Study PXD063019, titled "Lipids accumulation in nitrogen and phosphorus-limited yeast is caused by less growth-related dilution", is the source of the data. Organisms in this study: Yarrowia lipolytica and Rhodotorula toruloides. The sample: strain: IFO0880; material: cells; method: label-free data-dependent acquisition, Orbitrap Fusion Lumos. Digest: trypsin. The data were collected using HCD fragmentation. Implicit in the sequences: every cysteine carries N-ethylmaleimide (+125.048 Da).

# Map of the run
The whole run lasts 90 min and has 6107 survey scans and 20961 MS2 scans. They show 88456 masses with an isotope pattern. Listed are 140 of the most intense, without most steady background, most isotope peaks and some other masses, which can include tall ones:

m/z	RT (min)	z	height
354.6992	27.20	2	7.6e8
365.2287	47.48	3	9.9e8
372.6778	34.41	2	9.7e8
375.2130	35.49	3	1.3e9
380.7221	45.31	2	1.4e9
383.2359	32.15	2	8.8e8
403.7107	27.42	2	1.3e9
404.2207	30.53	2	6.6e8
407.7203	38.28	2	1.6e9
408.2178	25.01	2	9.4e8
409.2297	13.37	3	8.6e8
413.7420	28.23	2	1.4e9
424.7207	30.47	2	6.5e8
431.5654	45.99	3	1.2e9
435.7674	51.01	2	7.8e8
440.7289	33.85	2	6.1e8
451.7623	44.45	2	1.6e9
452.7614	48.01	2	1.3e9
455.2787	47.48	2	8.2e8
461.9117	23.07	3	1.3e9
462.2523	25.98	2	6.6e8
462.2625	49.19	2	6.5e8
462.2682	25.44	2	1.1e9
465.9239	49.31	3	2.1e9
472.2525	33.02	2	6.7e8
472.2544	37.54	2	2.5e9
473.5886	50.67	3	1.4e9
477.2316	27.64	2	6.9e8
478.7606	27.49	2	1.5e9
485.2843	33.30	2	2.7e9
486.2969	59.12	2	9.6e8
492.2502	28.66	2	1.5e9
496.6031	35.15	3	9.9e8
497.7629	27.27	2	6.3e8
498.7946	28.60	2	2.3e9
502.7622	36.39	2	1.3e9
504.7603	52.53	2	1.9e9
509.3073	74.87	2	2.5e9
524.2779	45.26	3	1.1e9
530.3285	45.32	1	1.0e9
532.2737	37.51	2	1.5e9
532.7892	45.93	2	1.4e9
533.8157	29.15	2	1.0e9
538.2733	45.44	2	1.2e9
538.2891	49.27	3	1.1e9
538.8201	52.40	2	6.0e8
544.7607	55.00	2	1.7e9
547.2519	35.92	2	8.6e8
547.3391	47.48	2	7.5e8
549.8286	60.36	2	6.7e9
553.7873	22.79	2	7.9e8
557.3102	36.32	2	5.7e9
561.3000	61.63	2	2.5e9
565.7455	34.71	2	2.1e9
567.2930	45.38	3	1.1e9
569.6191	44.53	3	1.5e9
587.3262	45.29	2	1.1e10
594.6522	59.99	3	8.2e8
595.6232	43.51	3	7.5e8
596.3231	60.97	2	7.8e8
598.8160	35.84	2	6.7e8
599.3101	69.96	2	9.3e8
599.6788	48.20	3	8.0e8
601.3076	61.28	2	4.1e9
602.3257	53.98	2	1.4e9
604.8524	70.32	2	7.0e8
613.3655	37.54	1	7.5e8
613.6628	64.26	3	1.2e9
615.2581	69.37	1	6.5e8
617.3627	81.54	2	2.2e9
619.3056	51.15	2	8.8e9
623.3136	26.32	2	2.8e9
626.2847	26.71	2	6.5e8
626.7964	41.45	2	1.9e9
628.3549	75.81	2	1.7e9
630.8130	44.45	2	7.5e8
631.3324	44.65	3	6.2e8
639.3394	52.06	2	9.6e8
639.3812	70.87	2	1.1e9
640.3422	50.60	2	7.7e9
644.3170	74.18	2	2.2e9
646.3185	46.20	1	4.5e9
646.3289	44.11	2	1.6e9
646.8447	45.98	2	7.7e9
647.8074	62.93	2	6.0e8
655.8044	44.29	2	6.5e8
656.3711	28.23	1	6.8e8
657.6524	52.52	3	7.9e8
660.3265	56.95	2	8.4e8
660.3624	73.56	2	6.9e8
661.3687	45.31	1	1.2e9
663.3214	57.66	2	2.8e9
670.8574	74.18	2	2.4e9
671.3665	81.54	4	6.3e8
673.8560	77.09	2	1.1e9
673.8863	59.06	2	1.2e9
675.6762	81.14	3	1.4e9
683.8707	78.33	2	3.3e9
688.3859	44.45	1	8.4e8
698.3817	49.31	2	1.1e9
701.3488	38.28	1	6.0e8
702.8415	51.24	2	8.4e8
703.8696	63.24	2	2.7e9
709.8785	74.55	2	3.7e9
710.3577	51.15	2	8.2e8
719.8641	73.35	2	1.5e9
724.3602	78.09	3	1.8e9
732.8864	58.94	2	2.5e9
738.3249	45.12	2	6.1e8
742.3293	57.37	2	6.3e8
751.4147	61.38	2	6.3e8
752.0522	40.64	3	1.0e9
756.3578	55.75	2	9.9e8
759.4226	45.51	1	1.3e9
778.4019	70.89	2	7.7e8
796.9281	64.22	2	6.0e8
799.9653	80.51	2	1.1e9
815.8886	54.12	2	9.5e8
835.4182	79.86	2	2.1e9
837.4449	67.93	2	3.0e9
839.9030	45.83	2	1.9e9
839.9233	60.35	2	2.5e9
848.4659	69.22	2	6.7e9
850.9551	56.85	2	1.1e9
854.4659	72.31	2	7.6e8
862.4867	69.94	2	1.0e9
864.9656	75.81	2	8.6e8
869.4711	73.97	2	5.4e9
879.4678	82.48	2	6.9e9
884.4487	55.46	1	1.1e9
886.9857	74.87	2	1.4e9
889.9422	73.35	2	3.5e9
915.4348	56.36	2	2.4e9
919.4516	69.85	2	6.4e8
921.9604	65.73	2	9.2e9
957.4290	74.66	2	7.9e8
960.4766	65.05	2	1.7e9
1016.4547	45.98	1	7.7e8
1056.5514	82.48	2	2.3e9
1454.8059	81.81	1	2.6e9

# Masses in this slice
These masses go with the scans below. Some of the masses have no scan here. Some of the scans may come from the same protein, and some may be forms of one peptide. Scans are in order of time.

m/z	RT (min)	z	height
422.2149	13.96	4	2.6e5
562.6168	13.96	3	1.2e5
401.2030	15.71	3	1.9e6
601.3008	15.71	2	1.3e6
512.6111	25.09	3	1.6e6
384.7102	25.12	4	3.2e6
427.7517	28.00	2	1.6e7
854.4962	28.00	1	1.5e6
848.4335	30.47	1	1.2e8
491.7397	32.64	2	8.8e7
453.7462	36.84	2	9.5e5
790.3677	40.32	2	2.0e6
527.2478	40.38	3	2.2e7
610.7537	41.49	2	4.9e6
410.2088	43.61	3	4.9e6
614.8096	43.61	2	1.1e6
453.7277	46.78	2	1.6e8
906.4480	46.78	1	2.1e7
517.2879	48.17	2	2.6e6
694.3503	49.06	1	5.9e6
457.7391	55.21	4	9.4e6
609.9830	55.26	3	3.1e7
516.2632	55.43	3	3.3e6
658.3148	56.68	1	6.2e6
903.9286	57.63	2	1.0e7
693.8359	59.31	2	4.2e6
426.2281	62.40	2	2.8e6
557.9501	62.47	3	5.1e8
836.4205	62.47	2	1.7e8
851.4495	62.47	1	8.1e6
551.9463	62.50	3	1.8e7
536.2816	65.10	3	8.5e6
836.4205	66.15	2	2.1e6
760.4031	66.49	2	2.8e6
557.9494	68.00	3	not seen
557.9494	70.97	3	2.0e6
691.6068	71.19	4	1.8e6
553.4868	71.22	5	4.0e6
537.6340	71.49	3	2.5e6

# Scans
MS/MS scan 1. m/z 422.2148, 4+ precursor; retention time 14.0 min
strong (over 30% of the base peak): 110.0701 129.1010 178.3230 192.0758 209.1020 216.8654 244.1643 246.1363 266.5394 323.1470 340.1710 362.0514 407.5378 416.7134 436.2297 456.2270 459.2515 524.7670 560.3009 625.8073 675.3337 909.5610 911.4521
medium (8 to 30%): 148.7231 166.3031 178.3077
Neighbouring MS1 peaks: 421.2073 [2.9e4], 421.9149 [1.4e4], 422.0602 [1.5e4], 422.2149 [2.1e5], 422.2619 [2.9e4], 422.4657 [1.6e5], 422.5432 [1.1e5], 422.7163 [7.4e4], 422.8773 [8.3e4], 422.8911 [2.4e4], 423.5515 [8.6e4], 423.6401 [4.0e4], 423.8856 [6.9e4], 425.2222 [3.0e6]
Proposed sequence: AHGGITTHHVDTTNPK (firm, 99%)
Peak labels: y2 (244.1643), y4 (459.2515), y5 (560.3009), y6 (675.3337), y8 (911.4521), y8++ (456.2270), y9++ (524.7670), y11++ (625.8073), b2 (209.1020), b4 (323.1470), b5 (436.2297), y1-H2O (129.1010), immonium H (110.0701)

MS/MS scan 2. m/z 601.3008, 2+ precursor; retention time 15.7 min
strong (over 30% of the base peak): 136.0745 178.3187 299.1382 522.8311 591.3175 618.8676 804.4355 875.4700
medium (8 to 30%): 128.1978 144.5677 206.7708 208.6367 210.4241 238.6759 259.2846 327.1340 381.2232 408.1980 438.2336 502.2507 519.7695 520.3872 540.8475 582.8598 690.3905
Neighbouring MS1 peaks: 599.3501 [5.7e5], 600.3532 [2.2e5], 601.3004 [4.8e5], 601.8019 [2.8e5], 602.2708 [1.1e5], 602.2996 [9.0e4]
Proposed sequence: YYANVSSNRK (firm, 99%)
Peak labels: y5 (591.3175), y6 (690.3905), y7 (804.4355), y8 (875.4700), y8++ (438.2336), y9++ (519.7695), b2 (327.1340), a2 (299.1382), immonium Y (136.0745)

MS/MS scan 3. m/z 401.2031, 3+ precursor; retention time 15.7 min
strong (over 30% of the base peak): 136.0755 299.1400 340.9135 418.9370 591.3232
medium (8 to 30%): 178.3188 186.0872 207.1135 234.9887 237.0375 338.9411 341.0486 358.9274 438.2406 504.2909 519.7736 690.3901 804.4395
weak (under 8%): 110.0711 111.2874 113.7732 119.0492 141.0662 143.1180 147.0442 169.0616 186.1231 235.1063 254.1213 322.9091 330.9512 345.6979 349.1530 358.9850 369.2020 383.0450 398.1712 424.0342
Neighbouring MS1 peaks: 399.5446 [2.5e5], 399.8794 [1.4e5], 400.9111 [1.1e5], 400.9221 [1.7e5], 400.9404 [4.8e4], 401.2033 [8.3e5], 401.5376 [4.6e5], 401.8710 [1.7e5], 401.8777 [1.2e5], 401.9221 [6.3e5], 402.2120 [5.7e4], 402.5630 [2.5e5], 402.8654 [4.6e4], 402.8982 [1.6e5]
The same neutral mass as scan 2, in a different charge state and at about the same time. The peaks in common include that scan's y5, y6, y7, y8++ and y9++.
Proposed sequence: YYANVSSNRK (firm, 99%)
Peak labels: y4 (504.2909), y5 (591.3232), y6 (690.3901), y6++ (345.6979), y7 (804.4395), y8++ (438.2406), y9++ (519.7736), b3 (398.1712), a2 (299.1400), int(AN) (186.0872), int(YA-CO) (207.1135), int(YA) (235.1063), int(YAN) (349.1530), immonium Y (136.0755)

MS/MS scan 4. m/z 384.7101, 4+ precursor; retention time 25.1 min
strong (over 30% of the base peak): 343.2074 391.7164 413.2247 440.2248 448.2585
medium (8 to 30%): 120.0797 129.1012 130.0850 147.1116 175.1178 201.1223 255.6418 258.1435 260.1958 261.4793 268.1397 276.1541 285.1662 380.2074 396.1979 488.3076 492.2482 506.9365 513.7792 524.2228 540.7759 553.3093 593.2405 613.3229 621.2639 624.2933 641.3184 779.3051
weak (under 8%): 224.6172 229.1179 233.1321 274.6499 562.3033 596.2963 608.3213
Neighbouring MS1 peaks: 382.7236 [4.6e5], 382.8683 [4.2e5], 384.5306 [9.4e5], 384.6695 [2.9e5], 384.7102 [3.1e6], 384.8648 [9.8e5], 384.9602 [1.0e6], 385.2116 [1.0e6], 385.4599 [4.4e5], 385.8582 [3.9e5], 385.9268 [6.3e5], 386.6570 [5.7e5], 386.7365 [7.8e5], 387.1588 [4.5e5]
Proposed sequence: QRQPMLPARDPAR (firm, 99%)
Peak labels: y1 (175.1178), y3 (343.2074), y7++ (391.7164), y7+++ (261.4793), y8++ (448.2585), y9++ (513.7792), y10++ (562.3033), b2 (285.1662), b3 (413.2247), b4++ (255.6418), b5 (641.3184), y4-H2O (440.2248), b2-NH3 (268.1397), b3-NH3 (396.1979), b5-NH3 (624.2933), a5 (613.3229), precursor-H2O++++ (380.2074)

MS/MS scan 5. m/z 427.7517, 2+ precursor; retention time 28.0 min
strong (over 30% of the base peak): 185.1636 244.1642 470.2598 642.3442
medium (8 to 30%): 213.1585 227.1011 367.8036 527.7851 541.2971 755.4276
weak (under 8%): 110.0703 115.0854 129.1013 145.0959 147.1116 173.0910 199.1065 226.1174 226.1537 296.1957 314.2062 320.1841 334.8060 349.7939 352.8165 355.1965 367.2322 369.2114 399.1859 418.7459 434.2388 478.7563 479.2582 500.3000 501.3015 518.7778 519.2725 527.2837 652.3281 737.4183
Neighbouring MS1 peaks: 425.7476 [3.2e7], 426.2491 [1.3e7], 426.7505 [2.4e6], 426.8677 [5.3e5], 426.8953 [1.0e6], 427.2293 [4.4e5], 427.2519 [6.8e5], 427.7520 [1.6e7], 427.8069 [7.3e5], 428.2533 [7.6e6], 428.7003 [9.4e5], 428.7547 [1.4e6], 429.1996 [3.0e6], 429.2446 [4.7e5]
Proposed sequence: VITAPEPK (firm, 99%)
Peak labels: y1 (147.1116), y2 (244.1642), y4 (470.2598), y5 (541.2971), y6 (642.3442), y7 (755.4276), b2 (213.1585), b3 (314.2062), y1-H2O (129.1013), y2-H2O (226.1537), y3-H2O (355.1965), y7-H2O (737.4183), y7-H2O++ (369.2114), b3-H2O (296.1957), b4-H2O (367.2322), a2 (185.1636), precursor-H2O++ (418.7459), int(TA-CO) (145.0959), int(TA) (173.0910), int(PE-CO) (199.1065), int(PE) (227.1011), int(TAPE) (399.1859)

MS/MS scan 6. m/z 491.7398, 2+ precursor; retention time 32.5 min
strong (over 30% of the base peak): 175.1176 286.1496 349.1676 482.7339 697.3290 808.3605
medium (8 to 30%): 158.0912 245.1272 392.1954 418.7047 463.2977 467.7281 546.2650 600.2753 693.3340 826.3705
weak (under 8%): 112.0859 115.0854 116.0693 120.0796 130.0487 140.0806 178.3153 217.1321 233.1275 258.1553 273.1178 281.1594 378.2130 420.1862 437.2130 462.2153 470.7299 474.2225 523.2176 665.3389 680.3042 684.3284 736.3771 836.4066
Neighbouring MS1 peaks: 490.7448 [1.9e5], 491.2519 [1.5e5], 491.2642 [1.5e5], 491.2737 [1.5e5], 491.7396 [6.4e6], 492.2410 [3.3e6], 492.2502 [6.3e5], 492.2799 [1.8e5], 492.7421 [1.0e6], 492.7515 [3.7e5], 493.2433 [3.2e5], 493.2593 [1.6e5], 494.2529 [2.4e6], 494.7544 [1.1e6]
Proposed sequence: [+42.0106]-SRPYFDR (firm, 99%)
Peak labels: y1 (175.1176), y3 (437.2130), y4 (600.2753), y5 (697.3290), y5++ (349.1676), b1 (130.0487), b2 (286.1496), b4 (546.2650), b5 (693.3340), b6 (808.3605), y1-NH3 (158.0912), y2-NH3 (273.1178), y3-NH3 (420.1862), y5-NH3 (680.3042), y6-NH3 (836.4066), y6-NH3++ (418.7047), a2 (258.1553), a5 (665.3389), precursor-H2O++ (482.7339), int(PYFD) (523.2176), immonium R-NH3 (112.0859), immonium F (120.0796)

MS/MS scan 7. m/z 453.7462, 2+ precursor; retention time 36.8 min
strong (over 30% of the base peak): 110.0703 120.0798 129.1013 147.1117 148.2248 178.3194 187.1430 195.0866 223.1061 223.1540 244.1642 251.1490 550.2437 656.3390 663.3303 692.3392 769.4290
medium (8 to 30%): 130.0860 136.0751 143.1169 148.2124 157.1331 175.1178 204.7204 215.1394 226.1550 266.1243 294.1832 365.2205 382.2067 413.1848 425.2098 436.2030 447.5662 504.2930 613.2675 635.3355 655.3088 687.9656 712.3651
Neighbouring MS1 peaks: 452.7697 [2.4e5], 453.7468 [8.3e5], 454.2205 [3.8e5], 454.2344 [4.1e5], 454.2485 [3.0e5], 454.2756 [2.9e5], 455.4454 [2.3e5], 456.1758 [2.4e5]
Proposed sequence: HLACIPK (firm, 98%)
Peak labels: y1 (147.1117), y2 (244.1642), y5 (656.3390), y6 (769.4290), b2 (251.1490), b4 (550.2437), b5 (663.3303), y1-H2O (129.1013), y1-NH3 (130.0860), y2-H2O (226.1550), a2 (223.1540), int(LAC) (413.1848), immonium H (110.0703)

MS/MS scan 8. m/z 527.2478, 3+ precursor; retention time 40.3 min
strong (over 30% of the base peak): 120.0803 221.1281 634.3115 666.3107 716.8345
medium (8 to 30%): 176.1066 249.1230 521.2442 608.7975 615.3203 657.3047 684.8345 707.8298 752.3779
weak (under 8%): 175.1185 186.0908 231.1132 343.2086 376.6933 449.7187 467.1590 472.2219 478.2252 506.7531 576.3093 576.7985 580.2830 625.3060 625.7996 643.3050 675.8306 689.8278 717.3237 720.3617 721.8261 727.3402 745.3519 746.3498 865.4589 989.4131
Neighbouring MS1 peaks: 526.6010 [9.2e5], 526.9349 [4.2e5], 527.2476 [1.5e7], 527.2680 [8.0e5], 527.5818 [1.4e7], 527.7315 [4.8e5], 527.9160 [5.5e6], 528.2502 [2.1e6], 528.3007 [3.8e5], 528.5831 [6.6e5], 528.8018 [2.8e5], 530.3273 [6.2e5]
Proposed sequence: FTDGFM[+15.9949]LHSGQPAR (firm, 99%)
Peak labels: y1 (175.1185), y3 (343.2086), y6 (615.3203), y7 (752.3779), y7++ (376.6933), y8 (865.4589), y9++ (506.7531), y10++ (580.2830), y11++ (608.7975), y12++ (666.3107), y13++ (716.8345), y13+++ (478.2252), b2 (249.1230), y11-CH4SO++ (576.7985), y12-CH4SO++ (634.3115), y12-H2O++ (657.3047), y13-CH4SO++ (684.8345), y13-H2O++ (707.8298), b2-H2O (231.1132), a2 (221.1281), precursor-H2O+++ (521.2442), int(DGFM[+15.9949]) (467.1590), immonium F (120.0803)

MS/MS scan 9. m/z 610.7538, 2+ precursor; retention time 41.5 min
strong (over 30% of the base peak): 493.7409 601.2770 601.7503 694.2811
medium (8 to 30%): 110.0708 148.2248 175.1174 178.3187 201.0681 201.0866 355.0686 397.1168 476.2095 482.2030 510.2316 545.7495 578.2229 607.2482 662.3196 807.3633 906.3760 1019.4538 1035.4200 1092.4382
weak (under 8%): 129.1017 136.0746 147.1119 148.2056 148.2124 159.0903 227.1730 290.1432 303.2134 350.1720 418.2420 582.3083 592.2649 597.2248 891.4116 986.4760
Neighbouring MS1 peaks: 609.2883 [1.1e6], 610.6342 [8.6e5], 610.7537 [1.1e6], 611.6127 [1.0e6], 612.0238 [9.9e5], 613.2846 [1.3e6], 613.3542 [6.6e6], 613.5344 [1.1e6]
Proposed sequence: QGCISMGEDR (firm, 99%)
Peak labels: y1 (175.1174), y2 (290.1432), y4 (476.2095), y5 (607.2482), y6 (694.2811), y7 (807.3633), y8 (1035.4200), y9 (1092.4382), b3-NH3 (397.1168), b5-NH3 (597.2248), precursor-H2O++ (601.7503)

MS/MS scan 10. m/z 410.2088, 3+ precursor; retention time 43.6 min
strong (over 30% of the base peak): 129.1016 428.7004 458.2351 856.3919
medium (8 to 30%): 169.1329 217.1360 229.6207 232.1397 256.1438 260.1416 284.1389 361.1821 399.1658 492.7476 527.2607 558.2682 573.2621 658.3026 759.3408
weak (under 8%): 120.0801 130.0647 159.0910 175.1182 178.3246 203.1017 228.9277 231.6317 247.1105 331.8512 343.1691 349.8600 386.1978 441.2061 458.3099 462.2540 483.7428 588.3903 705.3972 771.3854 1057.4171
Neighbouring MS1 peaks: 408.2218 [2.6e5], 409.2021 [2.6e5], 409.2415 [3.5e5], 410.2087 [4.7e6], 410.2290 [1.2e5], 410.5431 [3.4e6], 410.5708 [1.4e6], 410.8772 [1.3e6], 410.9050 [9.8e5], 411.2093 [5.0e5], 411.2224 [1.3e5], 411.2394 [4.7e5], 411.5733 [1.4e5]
Proposed sequence: IMKPWDPEGR (firm, 99%)
Peak labels: y1 (175.1182), y2 (232.1397), y3 (361.1821), y4 (458.2351), y4++ (229.6207), y5 (573.2621), y6 (759.3408), y7 (856.3919), y7++ (428.7004), y8++ (492.7476), y9++ (558.2682), b6 (771.3854), b6++ (386.1978), y3-H2O (343.1691), y4-NH3 (441.2061), y8-H2O++ (483.7428), a2 (217.1360), int(PW-CO) (256.1438), int(MK) (260.1416), int(PW) (284.1389), int(PWD) (399.1658), int(KPWD) (527.2607), immonium W (159.0910)

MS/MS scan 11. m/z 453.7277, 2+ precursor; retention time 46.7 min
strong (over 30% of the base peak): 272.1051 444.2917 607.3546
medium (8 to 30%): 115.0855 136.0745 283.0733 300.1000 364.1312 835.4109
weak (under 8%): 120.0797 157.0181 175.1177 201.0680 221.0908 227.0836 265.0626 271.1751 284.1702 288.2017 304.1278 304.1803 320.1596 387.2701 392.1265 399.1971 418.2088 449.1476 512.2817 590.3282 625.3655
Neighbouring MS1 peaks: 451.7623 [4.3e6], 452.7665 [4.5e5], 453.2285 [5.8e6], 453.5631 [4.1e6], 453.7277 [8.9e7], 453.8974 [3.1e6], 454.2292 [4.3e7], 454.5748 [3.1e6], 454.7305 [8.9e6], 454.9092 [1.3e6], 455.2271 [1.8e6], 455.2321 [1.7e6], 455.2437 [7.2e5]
Proposed sequence: ACYGVLR (firm, 99%)
Peak labels: y1 (175.1177), y2 (288.2017), y3 (387.2701), y4 (444.2917), y5 (607.3546), y5++ (304.1803), y6 (835.4109), y6++ (418.2088), b2 (300.1000), y2-NH3 (271.1751), y5-NH3 (590.3282), a2 (272.1051), int(YG) (221.0908), int(YGV) (320.1596), int(CY-CO) (364.1312), int(CY) (392.1265), int(CYG) (449.1476), immonium Y (136.0745)

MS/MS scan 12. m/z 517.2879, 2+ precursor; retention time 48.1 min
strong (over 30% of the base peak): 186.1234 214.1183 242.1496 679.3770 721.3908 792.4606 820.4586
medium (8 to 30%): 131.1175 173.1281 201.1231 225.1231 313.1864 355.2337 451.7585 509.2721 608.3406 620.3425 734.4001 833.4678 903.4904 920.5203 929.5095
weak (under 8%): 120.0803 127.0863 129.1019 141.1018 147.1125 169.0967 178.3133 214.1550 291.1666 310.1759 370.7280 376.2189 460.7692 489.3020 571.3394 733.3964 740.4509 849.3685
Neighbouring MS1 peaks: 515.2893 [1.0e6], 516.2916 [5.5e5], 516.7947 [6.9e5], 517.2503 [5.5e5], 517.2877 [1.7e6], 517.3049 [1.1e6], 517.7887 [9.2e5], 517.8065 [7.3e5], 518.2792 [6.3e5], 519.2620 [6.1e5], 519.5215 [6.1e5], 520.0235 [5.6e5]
Proposed sequence: NVVTMLQTK (firm, 99%)
Peak labels: y1 (147.1125), y3 (376.2189), y4 (489.3020), y5 (620.3425), y6 (721.3908), y7 (820.4586), b2 (214.1183), b3 (313.1864), y1-H2O (129.1019), y8-NH3++ (451.7585), a2 (186.1234), int(VT-CO) (173.1281), int(VT) (201.1231), int(LQ-CO) (214.1550), int(LQ) (242.1496)

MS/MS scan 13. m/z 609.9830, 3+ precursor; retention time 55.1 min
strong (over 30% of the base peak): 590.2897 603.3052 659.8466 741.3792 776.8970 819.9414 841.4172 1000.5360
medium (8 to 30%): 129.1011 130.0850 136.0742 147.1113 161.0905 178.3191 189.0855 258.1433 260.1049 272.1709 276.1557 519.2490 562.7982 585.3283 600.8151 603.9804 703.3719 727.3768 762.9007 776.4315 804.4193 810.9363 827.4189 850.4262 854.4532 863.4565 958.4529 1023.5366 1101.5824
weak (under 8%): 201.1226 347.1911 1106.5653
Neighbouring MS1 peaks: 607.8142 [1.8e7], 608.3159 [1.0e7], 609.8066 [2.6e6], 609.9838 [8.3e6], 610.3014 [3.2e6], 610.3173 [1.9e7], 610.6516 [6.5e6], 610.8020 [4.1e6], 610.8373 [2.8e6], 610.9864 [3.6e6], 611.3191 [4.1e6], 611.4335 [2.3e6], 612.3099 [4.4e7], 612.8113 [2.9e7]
Proposed sequence: RFRFPEGSVELYAEK (good, 90%)
Peak labels: y1 (147.1113), y2 (276.1557), y3 (347.1911), b10++ (603.3052), b11++ (659.8466), b12++ (741.3792), b13++ (776.8970), b14++ (841.4172), y1-H2O (129.1011), y1-NH3 (130.0850), y2-H2O (258.1433), y14-H2O++ (827.4189), precursor-H2O+++ (603.9804), immonium Y (136.0742)

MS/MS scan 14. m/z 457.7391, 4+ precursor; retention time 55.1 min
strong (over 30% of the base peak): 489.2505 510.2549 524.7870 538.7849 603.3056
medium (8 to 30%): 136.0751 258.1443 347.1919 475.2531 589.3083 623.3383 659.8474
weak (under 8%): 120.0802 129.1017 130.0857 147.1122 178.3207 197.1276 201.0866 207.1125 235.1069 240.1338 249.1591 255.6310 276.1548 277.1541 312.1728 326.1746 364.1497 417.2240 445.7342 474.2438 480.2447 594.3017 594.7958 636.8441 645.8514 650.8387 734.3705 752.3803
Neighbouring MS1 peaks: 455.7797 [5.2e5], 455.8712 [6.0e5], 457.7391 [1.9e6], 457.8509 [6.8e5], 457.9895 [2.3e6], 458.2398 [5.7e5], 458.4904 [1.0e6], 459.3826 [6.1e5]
The same neutral mass as scan 13, at another charge and at about the same time. Shared peaks include scan 13's b10++, b11++, y1, y2 and y3.
Proposed sequence: RFRFPEGSVELYAEK (firm, 99%)
Peak labels: y1 (147.1122), y2 (276.1548), y3 (347.1919), y4 (510.2549), y4++ (255.6310), y5 (623.3383), y5++ (312.1728), y6 (752.3803), b6++ (417.2240), b7++ (445.7342), b8++ (489.2505), b9++ (538.7849), b10++ (603.3056), b11++ (659.8474), y1-H2O (129.1017), y1-NH3 (130.0857), y2-H2O (258.1443), y6-H2O (734.3705), b8-H2O++ (480.2447), b10-H2O++ (594.3017), b10-NH3++ (594.7958), b11-H2O++ (650.8387), int(AE) (201.0866), int(YA-CO) (207.1125), int(YA) (235.1069), int(LY-CO) (249.1591), int(LY) (277.1541), int(YAE) (364.1497), immonium F (120.0802), immonium Y (136.0751)

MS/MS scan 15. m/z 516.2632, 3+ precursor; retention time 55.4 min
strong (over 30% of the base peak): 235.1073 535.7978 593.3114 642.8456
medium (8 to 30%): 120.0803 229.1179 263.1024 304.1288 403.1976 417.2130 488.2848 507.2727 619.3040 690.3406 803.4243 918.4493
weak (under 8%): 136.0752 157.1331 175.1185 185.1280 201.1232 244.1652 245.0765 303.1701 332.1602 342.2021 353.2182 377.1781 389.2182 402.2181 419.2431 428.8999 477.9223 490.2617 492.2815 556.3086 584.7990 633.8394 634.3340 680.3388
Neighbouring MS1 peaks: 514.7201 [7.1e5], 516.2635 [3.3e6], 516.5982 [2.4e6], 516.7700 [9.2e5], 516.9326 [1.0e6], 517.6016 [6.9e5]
Proposed sequence: DFVDSATRHVLMR (firm, 99%)
Peak labels: y1 (175.1185), y3 (419.2431), y8++ (492.2815), y9++ (535.7978), y10++ (593.3114), y11++ (642.8456), y11+++ (428.8999), y12+++ (477.9223), b2 (263.1024), y3-NH3 (402.2181), y10-NH3++ (584.7990), y11-H2O++ (633.8394), y11-NH3++ (634.3340), a2 (235.1073), immonium F (120.0803)
Probably co-isolated: IDIAELSDR, 2+, precursor 516.27. Ions: b2 (229.1179), b3 (342.2021), y3 (377.1781), y4 (490.2617), y5 (619.3040), y6 (690.3406), y7 (803.4243), y8 (918.4493)

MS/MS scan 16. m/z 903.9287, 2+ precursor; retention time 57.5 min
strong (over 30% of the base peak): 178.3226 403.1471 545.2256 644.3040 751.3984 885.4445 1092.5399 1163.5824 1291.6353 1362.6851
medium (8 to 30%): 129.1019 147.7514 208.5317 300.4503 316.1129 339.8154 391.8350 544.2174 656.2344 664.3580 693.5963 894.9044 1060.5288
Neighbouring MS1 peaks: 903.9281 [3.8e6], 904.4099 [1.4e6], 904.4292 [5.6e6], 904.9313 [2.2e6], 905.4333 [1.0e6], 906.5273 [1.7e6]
Proposed sequence: ISDEAQACLSSTTLSR (good, 90%)
Peak labels: y6 (664.3580), y7 (751.3984), y9 (1092.5399), y10 (1163.5824), y11 (1291.6353), y12 (1362.6851), int(DEA) (316.1129), int(SDEA) (403.1471)

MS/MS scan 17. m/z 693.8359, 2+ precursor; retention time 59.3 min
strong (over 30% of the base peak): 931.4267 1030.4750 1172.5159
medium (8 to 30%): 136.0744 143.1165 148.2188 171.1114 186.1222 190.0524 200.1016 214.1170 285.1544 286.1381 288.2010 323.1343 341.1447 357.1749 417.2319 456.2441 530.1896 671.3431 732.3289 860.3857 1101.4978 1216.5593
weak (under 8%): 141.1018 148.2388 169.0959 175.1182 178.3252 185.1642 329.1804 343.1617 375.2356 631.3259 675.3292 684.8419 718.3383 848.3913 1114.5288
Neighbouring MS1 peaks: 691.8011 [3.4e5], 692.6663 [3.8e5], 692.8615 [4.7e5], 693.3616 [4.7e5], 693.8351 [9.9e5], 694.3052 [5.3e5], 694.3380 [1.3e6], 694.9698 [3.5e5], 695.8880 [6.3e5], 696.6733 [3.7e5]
Proposed sequence: GLDAVAQCESLR (firm, 99%)
Peak labels: y1 (175.1182), y2 (288.2010), y3 (375.2356), y5 (732.3289), y6 (860.3857), y7 (931.4267), y10 (1216.5593), b2 (171.1114), b3 (286.1381), b4 (357.1749), b5 (456.2441), a2 (143.1165), a4 (329.1804), int(AQ) (200.1016)

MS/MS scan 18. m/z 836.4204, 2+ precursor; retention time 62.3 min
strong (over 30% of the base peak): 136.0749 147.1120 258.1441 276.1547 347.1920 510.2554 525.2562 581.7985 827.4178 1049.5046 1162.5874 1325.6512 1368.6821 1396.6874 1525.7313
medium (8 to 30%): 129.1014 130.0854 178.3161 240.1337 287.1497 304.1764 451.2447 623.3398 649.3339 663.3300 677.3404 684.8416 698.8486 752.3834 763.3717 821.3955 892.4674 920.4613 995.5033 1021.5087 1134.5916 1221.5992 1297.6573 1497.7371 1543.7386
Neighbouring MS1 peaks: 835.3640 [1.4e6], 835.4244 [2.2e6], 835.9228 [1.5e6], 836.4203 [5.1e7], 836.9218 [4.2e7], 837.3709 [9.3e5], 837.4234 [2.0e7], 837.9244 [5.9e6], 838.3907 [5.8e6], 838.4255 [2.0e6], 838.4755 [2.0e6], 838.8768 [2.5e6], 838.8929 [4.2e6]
Relative to scan 13, the neutral mass is about 156.10 Da lighter. Recurring here: scan 13's y1, y2 and y3. Moved by the same mass, divided by the ion's charge: scan 13's b10++ to 525.2562 (b9++ here), b11++ to 581.7985 (b10++ here), b12++ to 663.3300 (b11++ here), b13++ to 698.8486 (b12++ here), b14++ to 763.3717 (b13++ here).
Proposed sequence: FRFPEGSVELYAEK (firm, 99%)
Peak labels: y1 (147.1120), y2 (276.1547), y3 (347.1920), y4 (510.2554), y5 (623.3398), y6 (752.3834), y9 (995.5033), y11 (1221.5992), y12++ (684.8416), b2 (304.1764), b3 (451.2447), b5 (677.3404), b7 (821.3955), b8 (920.4613), b9 (1049.5046), b9++ (525.2562), b10 (1162.5874), b10++ (581.7985), b11 (1325.6512), b11++ (663.3300), b12 (1396.6874), b12++ (698.8486), b13 (1525.7313), b13++ (763.3717), y1-H2O (129.1014), y1-NH3 (130.0854), y2-H2O (258.1441), b2-NH3 (287.1497), a8 (892.4674), a9 (1021.5087), a10 (1134.5916), a11 (1297.6573), a13 (1497.7371), precursor-H2O++ (827.4178), immonium Y (136.0749)

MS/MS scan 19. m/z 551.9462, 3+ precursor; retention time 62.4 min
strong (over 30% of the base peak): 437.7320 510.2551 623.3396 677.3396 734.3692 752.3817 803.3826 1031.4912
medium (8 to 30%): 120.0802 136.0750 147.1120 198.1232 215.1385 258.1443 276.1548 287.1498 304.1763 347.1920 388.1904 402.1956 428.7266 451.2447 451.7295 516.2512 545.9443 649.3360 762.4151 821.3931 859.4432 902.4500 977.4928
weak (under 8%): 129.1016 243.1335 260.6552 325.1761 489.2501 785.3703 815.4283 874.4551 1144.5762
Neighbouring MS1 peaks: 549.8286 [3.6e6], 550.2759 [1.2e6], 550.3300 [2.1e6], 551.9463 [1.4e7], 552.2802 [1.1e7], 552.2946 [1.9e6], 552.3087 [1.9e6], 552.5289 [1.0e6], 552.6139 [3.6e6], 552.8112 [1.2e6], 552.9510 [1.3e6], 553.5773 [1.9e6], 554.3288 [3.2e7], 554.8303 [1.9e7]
Against scan 18, the neutral mass is about 18.01 Da lighter. The peaks in common include that scan's b3, b5, y1, y2, y3, y4, y5 and y6. Moved by the same mass, divided by the ion's charge: scan 18's b7 to 803.3826, b8 to 902.4500, b9 to 1031.4912, b9++ to 516.2512, b10 to 1144.5762.
Proposed sequence: FRFPEGS[-18.0106]VELYAEK (good, 90%)
Peak labels: y1 (147.1120), y2 (276.1548), y3 (347.1920), y4 (510.2551), y5 (623.3396), y6 (752.3817), y9 (977.4928), y9++ (489.2501), b2 (304.1763), b3 (451.2447), b5 (677.3396), b7 (803.3826), b7++ (402.1956), b8 (902.4500), b8++ (451.7295), b9 (1031.4912), b9++ (516.2512), b10 (1144.5762), y1-H2O (129.1016), y2-H2O (258.1443), b2-NH3 (287.1498), b7-H2O (785.3703), a8 (874.4551), precursor-H2O+++ (545.9443), int(EL-CO) (215.1385), int(EL) (243.1335), immonium F (120.0802), immonium Y (136.0750)

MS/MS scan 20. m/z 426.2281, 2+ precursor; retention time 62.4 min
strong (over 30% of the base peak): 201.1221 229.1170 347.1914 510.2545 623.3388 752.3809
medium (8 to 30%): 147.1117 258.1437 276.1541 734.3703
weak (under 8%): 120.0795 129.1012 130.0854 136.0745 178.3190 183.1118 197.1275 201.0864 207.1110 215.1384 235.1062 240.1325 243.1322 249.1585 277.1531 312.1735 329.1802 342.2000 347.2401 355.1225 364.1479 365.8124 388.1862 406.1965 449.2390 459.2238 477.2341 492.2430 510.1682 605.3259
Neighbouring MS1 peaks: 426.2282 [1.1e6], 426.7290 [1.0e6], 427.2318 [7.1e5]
Relative to scan 18, this peptide measures about 820.38 Da lighter. The peaks in common include scan 18's y1, y2, y3, y4, y5 and y6. Moved by the same mass: scan 18's b9 to 229.1170 (b2 here), b10 to 342.2000 (b3 here).
Proposed sequence: VELYAEK (firm, 99%)
Peak labels: y1 (147.1117), y2 (276.1541), y3 (347.1914), y4 (510.2545), y5 (623.3388), y5++ (312.1735), y6 (752.3809), b2 (229.1170), b3 (342.2000), y1-H2O (129.1012), y1-NH3 (130.0854), y2-H2O (258.1437), y3-H2O (329.1802), y4-H2O (492.2430), y5-H2O (605.3259), y6-H2O (734.3703), a2 (201.1221), int(AE) (201.0864), int(YA-CO) (207.1110), int(EL-CO) (215.1384), int(YA) (235.1062), int(EL) (243.1322), int(LY-CO) (249.1585), int(LY) (277.1531), int(YAE) (364.1479), int(ELY-H2O) (388.1862), int(ELY) (406.1965), int(ELYA) (477.2341), immonium Y (136.0745)

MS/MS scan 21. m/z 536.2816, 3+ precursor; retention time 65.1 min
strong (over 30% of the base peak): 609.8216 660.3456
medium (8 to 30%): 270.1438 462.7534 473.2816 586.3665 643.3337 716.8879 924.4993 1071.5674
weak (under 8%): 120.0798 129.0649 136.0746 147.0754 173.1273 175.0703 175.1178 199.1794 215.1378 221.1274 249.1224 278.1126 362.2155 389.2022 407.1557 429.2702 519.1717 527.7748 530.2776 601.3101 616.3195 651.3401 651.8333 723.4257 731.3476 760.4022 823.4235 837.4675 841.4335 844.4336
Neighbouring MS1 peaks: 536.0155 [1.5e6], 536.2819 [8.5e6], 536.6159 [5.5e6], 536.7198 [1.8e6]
Proposed sequence: SSITFFSNHINALR (firm, 99%)
Peak labels: y1 (175.1178), y4 (473.2816), y5 (586.3665), y6 (723.4257), y6++ (362.2155), y7 (837.4675), y8 (924.4993), y8++ (462.7534), y9 (1071.5674), y10++ (609.8216), y11++ (660.3456), y12++ (716.8879), y13++ (760.4022), b2 (175.0703), b4 (389.2022), y9-NH3++ (527.7748), y10-NH3++ (601.3101), y11-H2O++ (651.3401), y11-NH3++ (651.8333), b3-H2O (270.1438), a2 (147.0754), precursor-H2O+++ (530.2776), int(IT) (215.1378), int(TF-CO) (221.1274), int(TF) (249.1224), immonium F (120.0798)

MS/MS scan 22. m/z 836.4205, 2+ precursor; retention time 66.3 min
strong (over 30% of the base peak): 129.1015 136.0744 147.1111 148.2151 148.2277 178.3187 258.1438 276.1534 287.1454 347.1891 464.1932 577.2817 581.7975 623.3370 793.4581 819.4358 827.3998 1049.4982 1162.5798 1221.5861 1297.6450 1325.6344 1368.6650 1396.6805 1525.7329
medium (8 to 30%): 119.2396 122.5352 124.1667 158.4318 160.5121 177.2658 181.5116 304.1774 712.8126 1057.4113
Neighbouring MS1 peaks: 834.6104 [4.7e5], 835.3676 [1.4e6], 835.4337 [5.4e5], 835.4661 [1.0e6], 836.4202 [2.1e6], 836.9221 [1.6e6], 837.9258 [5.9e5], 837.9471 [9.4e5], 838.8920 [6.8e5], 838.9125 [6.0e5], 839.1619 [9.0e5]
The same precursor as scan 18, but 4 min later. Recurring here: that scan's b11, b12, b13, y1, y2, y3, y5 and y11.
Proposed sequence: FRFPEGSVELYAEK (firm, 99%)
Peak labels: y1 (147.1111), y2 (276.1534), y3 (347.1891), y5 (623.3370), y11 (1221.5861), y12 (1368.6650), b2 (304.1774), b9 (1049.4982), b10 (1162.5798), b10++ (581.7975), b11 (1325.6344), b12 (1396.6805), b13 (1525.7329), y1-H2O (129.1015), y2-H2O (258.1438), b2-NH3 (287.1454), a11 (1297.6450), precursor-H2O++ (827.3998), immonium Y (136.0744)

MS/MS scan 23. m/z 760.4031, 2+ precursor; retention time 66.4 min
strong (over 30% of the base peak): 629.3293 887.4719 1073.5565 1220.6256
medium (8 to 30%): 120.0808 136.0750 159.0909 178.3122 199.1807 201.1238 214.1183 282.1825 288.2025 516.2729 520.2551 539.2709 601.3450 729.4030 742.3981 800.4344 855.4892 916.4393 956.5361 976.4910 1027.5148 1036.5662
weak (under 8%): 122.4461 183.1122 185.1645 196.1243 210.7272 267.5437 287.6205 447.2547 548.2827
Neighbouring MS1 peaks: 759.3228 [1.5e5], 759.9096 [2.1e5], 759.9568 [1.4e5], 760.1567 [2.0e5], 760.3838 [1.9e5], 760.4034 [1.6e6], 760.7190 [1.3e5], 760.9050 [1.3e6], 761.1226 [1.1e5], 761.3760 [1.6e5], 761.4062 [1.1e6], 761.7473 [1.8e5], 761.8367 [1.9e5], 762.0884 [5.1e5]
Proposed sequence: ISVFWSAQGQQLR (firm, 99%)
Peak labels: y2 (288.2025), y5 (601.3450), y6 (729.4030), y7 (800.4344), y8 (887.4719), y9 (1073.5565), y10 (1220.6256), b2 (201.1238), b4 (447.2547), b9 (976.4910), b2-H2O (183.1122), b3-H2O (282.1825), int(SVFW) (520.2551), immonium F (120.0808), immonium W (159.0909)

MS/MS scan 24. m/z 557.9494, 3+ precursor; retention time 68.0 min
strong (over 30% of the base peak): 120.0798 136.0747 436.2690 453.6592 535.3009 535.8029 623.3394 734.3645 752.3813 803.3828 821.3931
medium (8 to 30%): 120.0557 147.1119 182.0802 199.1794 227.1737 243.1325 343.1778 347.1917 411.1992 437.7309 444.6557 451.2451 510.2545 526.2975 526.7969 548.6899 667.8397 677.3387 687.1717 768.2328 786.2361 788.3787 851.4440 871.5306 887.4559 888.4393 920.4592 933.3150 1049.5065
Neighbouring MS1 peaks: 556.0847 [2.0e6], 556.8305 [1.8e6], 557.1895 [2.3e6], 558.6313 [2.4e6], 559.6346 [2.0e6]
Same neutral mass as scan 22, at another charge, but 2 min later. Shared peaks include that scan's b9, y1, y3 and y5.
Proposed sequence: FRFPEGSVELYAEK (firm, 99%)
Peak labels: y1 (147.1119), y3 (347.1917), y4 (510.2545), y5 (623.3394), y6 (752.3813), y7 (851.4440), b3 (451.2451), b5 (677.3387), b6 (734.3645), b7 (821.3931), b7++ (411.1992), b8 (920.4592), b9 (1049.5065), b7-H2O (803.3828), int(EL) (243.1325), immonium F (120.0798), immonium Y (136.0747)

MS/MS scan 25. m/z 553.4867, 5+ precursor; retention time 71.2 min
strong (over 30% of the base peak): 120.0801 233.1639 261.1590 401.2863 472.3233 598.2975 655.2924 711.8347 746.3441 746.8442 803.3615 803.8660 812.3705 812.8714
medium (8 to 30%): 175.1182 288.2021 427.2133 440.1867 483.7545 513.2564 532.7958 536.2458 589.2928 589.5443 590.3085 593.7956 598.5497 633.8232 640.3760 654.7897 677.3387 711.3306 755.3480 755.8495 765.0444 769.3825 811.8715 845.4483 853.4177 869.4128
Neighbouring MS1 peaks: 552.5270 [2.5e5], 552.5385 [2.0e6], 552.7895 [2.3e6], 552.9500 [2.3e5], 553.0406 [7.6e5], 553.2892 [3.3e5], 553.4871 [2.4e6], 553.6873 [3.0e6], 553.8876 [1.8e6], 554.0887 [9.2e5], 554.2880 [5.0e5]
Proposed sequence: FILPAELSHFAPSSSDSTHVGSVHLK (good, 90%)
Peak labels: y6 (640.3760), y10++ (532.7958), y11++ (590.3085), y12++ (633.8232), y13++ (677.3387), y15++ (769.3825), y15+++ (513.2564), y22+++ (765.0444), b2 (261.1590), a2 (233.1639), immonium F (120.0801)

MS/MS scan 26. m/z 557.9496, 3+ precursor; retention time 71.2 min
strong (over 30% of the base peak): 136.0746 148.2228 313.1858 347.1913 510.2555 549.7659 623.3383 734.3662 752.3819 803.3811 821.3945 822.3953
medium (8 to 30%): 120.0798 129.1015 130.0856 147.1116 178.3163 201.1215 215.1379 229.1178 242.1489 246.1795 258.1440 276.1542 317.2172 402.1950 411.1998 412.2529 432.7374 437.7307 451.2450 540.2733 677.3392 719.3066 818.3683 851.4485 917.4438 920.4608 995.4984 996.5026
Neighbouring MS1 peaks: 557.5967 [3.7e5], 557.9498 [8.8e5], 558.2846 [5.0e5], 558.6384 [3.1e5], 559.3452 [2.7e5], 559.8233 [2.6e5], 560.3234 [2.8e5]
Same neutral mass as scan 22, at another charge, but 5 min later. Shared peaks include scan 22's y1, y2, y3 and y5.
Proposed sequence: FRFPEGSVELYAEK (firm, 99%)
Peak labels: y1 (147.1116), y2 (276.1542), y3 (347.1913), y4 (510.2555), y5 (623.3383), y6 (752.3819), y7 (851.4485), y9 (995.4984), b3 (451.2450), b5 (677.3392), b6 (734.3662), b7 (821.3945), b7++ (411.1998), b8 (920.4608), y1-H2O (129.1015), y1-NH3 (130.0856), y2-H2O (258.1440), b7-H2O (803.3811), b7-H2O++ (402.1950), int(VE-CO) (201.1215), int(VE) (229.1178), immonium F (120.0798), immonium Y (136.0746), b7 isotope (822.3953), y9 isotope (996.5026)

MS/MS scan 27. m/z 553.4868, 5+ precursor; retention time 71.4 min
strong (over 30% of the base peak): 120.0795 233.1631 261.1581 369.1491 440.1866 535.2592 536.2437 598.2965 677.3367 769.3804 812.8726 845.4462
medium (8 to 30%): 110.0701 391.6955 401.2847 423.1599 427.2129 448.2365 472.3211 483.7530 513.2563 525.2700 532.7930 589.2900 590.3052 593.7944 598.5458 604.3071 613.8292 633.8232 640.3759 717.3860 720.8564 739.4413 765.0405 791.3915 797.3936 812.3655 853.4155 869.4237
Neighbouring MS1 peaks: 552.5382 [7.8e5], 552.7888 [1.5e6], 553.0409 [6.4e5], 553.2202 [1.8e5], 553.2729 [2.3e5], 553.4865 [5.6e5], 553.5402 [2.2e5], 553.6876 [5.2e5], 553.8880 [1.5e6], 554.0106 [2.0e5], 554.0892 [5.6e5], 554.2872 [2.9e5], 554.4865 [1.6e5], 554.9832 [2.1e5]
Same precursor as scan 25 and at about the same time. The peaks in common include scan 25's y6, y10++, y11++, y12++, y13++, y15++, y15+++ and y22+++.
Proposed sequence: FILPAELSHFAPSSSDSTHVGSVHLK (good, 90%)
Peak labels: y6 (640.3759), y7 (739.4413), y10++ (532.7930), y11++ (590.3052), y12++ (633.8232), y13++ (677.3367), y14++ (720.8564), y15++ (769.3804), y15+++ (513.2563), y22+++ (765.0405), y23+++ (797.3936), b2 (261.1581), b11++ (613.8292), y17-H2O++ (869.4237), a2 (233.1631), immonium H (110.0701), immonium F (120.0795)

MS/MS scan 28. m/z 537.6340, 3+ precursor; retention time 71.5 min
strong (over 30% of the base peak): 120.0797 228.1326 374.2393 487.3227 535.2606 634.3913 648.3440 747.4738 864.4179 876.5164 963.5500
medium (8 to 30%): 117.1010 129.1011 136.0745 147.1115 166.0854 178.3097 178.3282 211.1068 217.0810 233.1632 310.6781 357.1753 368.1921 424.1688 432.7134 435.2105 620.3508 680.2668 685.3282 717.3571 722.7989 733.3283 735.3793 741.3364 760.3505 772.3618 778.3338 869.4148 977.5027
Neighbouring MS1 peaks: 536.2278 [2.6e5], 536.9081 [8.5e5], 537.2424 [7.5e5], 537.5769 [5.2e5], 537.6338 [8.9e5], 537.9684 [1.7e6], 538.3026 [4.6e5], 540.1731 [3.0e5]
Proposed sequence: YRTNISELFIGGIK (firm, 99%)
Peak labels: y1 (147.1115), y4 (374.2393), y5 (487.3227), y6 (634.3913), y7 (747.4738), y8 (876.5164), y9 (963.5500), b4 (535.2606), b5 (648.3440), b6 (735.3793), b6++ (368.1921), b7 (864.4179), b7++ (432.7134), b8 (977.5027), y1-H2O (129.1011), a5 (620.3508), int(SE) (217.0810), int(NI) (228.1326), immonium F (120.0797), immonium Y (136.0745)

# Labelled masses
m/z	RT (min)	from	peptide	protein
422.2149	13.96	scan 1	AHGGITTHHVDTTNPK	Cystathionine beta-lyase (A0A0K3C736)
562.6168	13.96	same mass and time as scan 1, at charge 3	AHGGITTHHVDTTNPK	Cystathionine beta-lyase (A0A0K3C736)
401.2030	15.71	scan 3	YYANVSSNRK	BY PROTMAP: gi|647399930|emb|CDR44914.1| RHTO0S10e03114g2_1 [Rhodosporidium toruloides] (A0A0K3CCK3)
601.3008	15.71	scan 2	YYANVSSNRK	BY PROTMAP: gi|647399930|emb|CDR44914.1| RHTO0S10e03114g2_1 [Rhodosporidium toruloides] (A0A0K3CCK3)
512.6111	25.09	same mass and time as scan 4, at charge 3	QRQPMLPARDPAR	BY PROTMAP: gi|647399005|emb|CDR43369.1| RHTO0S08e00826g1_1 [Rhodosporidium toruloides] (A0A0K3CAW2)
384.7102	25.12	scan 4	QRQPMLPARDPAR	BY PROTMAP: gi|647399005|emb|CDR43369.1| RHTO0S08e00826g1_1 [Rhodosporidium toruloides] (A0A0K3CAW2)
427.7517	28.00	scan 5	VITAPEPK	PSD2
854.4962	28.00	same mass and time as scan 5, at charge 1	VITAPEPK	PSD2
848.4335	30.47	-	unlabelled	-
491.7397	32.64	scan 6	[+42.0106]-SRPYFDR	BY PROTMAP: gi|647399930|emb|CDR44914.1| RHTO0S10e03114g2_1 [Rhodosporidium toruloides] (A0A0K3CCK3)
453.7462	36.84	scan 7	HLACIPK	PSD2
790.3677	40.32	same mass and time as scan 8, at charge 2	FTDGFM[+15.9949]LHSGQPAR	40S ribosomal protein S3 (A0A511KRP3)
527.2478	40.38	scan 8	FTDGFM[+15.9949]LHSGQPAR	40S ribosomal protein S3 (A0A511KRP3)
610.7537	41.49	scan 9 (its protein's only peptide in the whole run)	QGCISMGEDR	Serine-threonine kinase receptor-associated protein (A0A061BET8) (rests on one peptide)
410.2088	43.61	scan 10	IMKPWDPEGR	40S ribosomal protein S3 (A0A511KRP3)
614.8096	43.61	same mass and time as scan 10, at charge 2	IMKPWDPEGR	40S ribosomal protein S3 (A0A511KRP3)
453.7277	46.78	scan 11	ACYGVLR	40S ribosomal protein S3 (A0A511KRP3)
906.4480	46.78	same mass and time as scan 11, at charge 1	ACYGVLR	40S ribosomal protein S3 (A0A511KRP3)
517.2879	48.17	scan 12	NVVTMLQTK	BY PROTMAP: gi|647399930|emb|CDR44914.1| RHTO0S10e03114g2_1 [Rhodosporidium toruloides] (A0A0K3CCK3)
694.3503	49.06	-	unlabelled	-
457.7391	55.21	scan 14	RFRFPEGSVELYAEK	40S ribosomal protein S3 (A0A511KRP3)
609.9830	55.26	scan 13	RFRFPEGSVELYAEK	40S ribosomal protein S3 (A0A511KRP3)
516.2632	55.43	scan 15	DFVDSATRHVLMR	40S ribosomal protein S3 (A0A511KRP3)
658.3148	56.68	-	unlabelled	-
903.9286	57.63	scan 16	ISDEAQACLSSTTLSR	Cystathionine beta-lyase (A0A0K3C736)
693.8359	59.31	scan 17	GLDAVAQCESLR	40S ribosomal protein S3 (A0A511KRP3)
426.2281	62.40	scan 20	VELYAEK	40S ribosomal protein S3 (A0A511KRP3)
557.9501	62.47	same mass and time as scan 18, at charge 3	FRFPEGSVELYAEK	40S ribosomal protein S3 (A0A511KRP3)
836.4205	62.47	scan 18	FRFPEGSVELYAEK	40S ribosomal protein S3 (A0A511KRP3)
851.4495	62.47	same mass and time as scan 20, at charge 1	VELYAEK	40S ribosomal protein S3 (A0A511KRP3)
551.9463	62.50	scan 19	FRFPEGS[-18.0106]VELYAEK	40S ribosomal protein S3 (A0A511KRP3)
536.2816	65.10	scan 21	SSITFFSNHINALR	BY PROTMAP: gi|647399005|emb|CDR43369.1| RHTO0S08e00826g1_1 [Rhodosporidium toruloides] (A0A0K3CAW2)
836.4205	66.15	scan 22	FRFPEGSVELYAEK	40S ribosomal protein S3 (A0A511KRP3)
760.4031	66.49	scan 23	ISVFWSAQGQQLR	FGENESH: predicted gene_12.71 protein (A0A0K3CNK4)
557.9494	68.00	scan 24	FRFPEGSVELYAEK	40S ribosomal protein S3 (A0A511KRP3)
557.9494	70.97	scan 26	FRFPEGSVELYAEK	40S ribosomal protein S3 (A0A511KRP3)
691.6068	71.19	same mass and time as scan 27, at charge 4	FILPAELSHFAPSSSDSTHVGSVHLK	FGENESH: predicted gene_12.71 protein (A0A0K3CNK4)
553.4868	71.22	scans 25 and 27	FILPAELSHFAPSSSDSTHVGSVHLK	FGENESH: predicted gene_12.71 protein (A0A0K3CNK4)
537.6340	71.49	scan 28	YRTNISELFIGGIK	BY PROTMAP: gi|647399005|emb|CDR43369.1| RHTO0S08e00826g1_1 [Rhodosporidium toruloides] (A0A0K3CAW2)

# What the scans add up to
- Scans 1 and 16: 2 peptides of Cystathionine beta-lyase (FGENESH: predicted gene_1.343, A0A0K3C736). These scans cover residues 140-155 and 739-754 of its 2165 residues.
- Scans 2, 3, 6 and 12: 3 peptides of BY PROTMAP: gi|647399930|emb|CDR44914.1| RHTO0S10e03114g2_1 [Rhodosporidium toruloides] (FGENESH: predicted gene_6.272, A0A0K3CCK3). These scans cover residues 2-8, 137-145 and 349-358 of its 378 residues.
- Scans 4, 21 and 28: 3 peptides of BY PROTMAP: gi|647399005|emb|CDR43369.1| RHTO0S08e00826g1_1 [Rhodosporidium toruloides] (FGENESH: predicted gene_5.290, A0A0K3CAW2). These scans cover residues 79-92, 508-520 and 728-741 of its 816 residues.
- Scans 5 and 7: 2 peptides of Phosphatidylserine decarboxylase proenzyme 2 (PSD2, A0A2S9ZWU2). These scans cover residues 47-53 and 839-846 of its 1253 residues.
- Scans 8, 10, 11, 13, 14, 15, 17, 18, 19, 20, 22, 24 and 26: 8 peptides of 40S ribosomal protein S3 (Rt10032_c19g6211, A0A511KRP3). These scans cover residues 78-92, 97-108, 120-126, 154-180 and 190-199 of its 264 residues.
- Scans 23, 25 and 27: 2 peptides of FGENESH: predicted gene_12.71 protein (FGENESH: predicted gene_12.71, A0A0K3CNK4). These scans cover residues 388-413 and 514-526 of its 594 residues.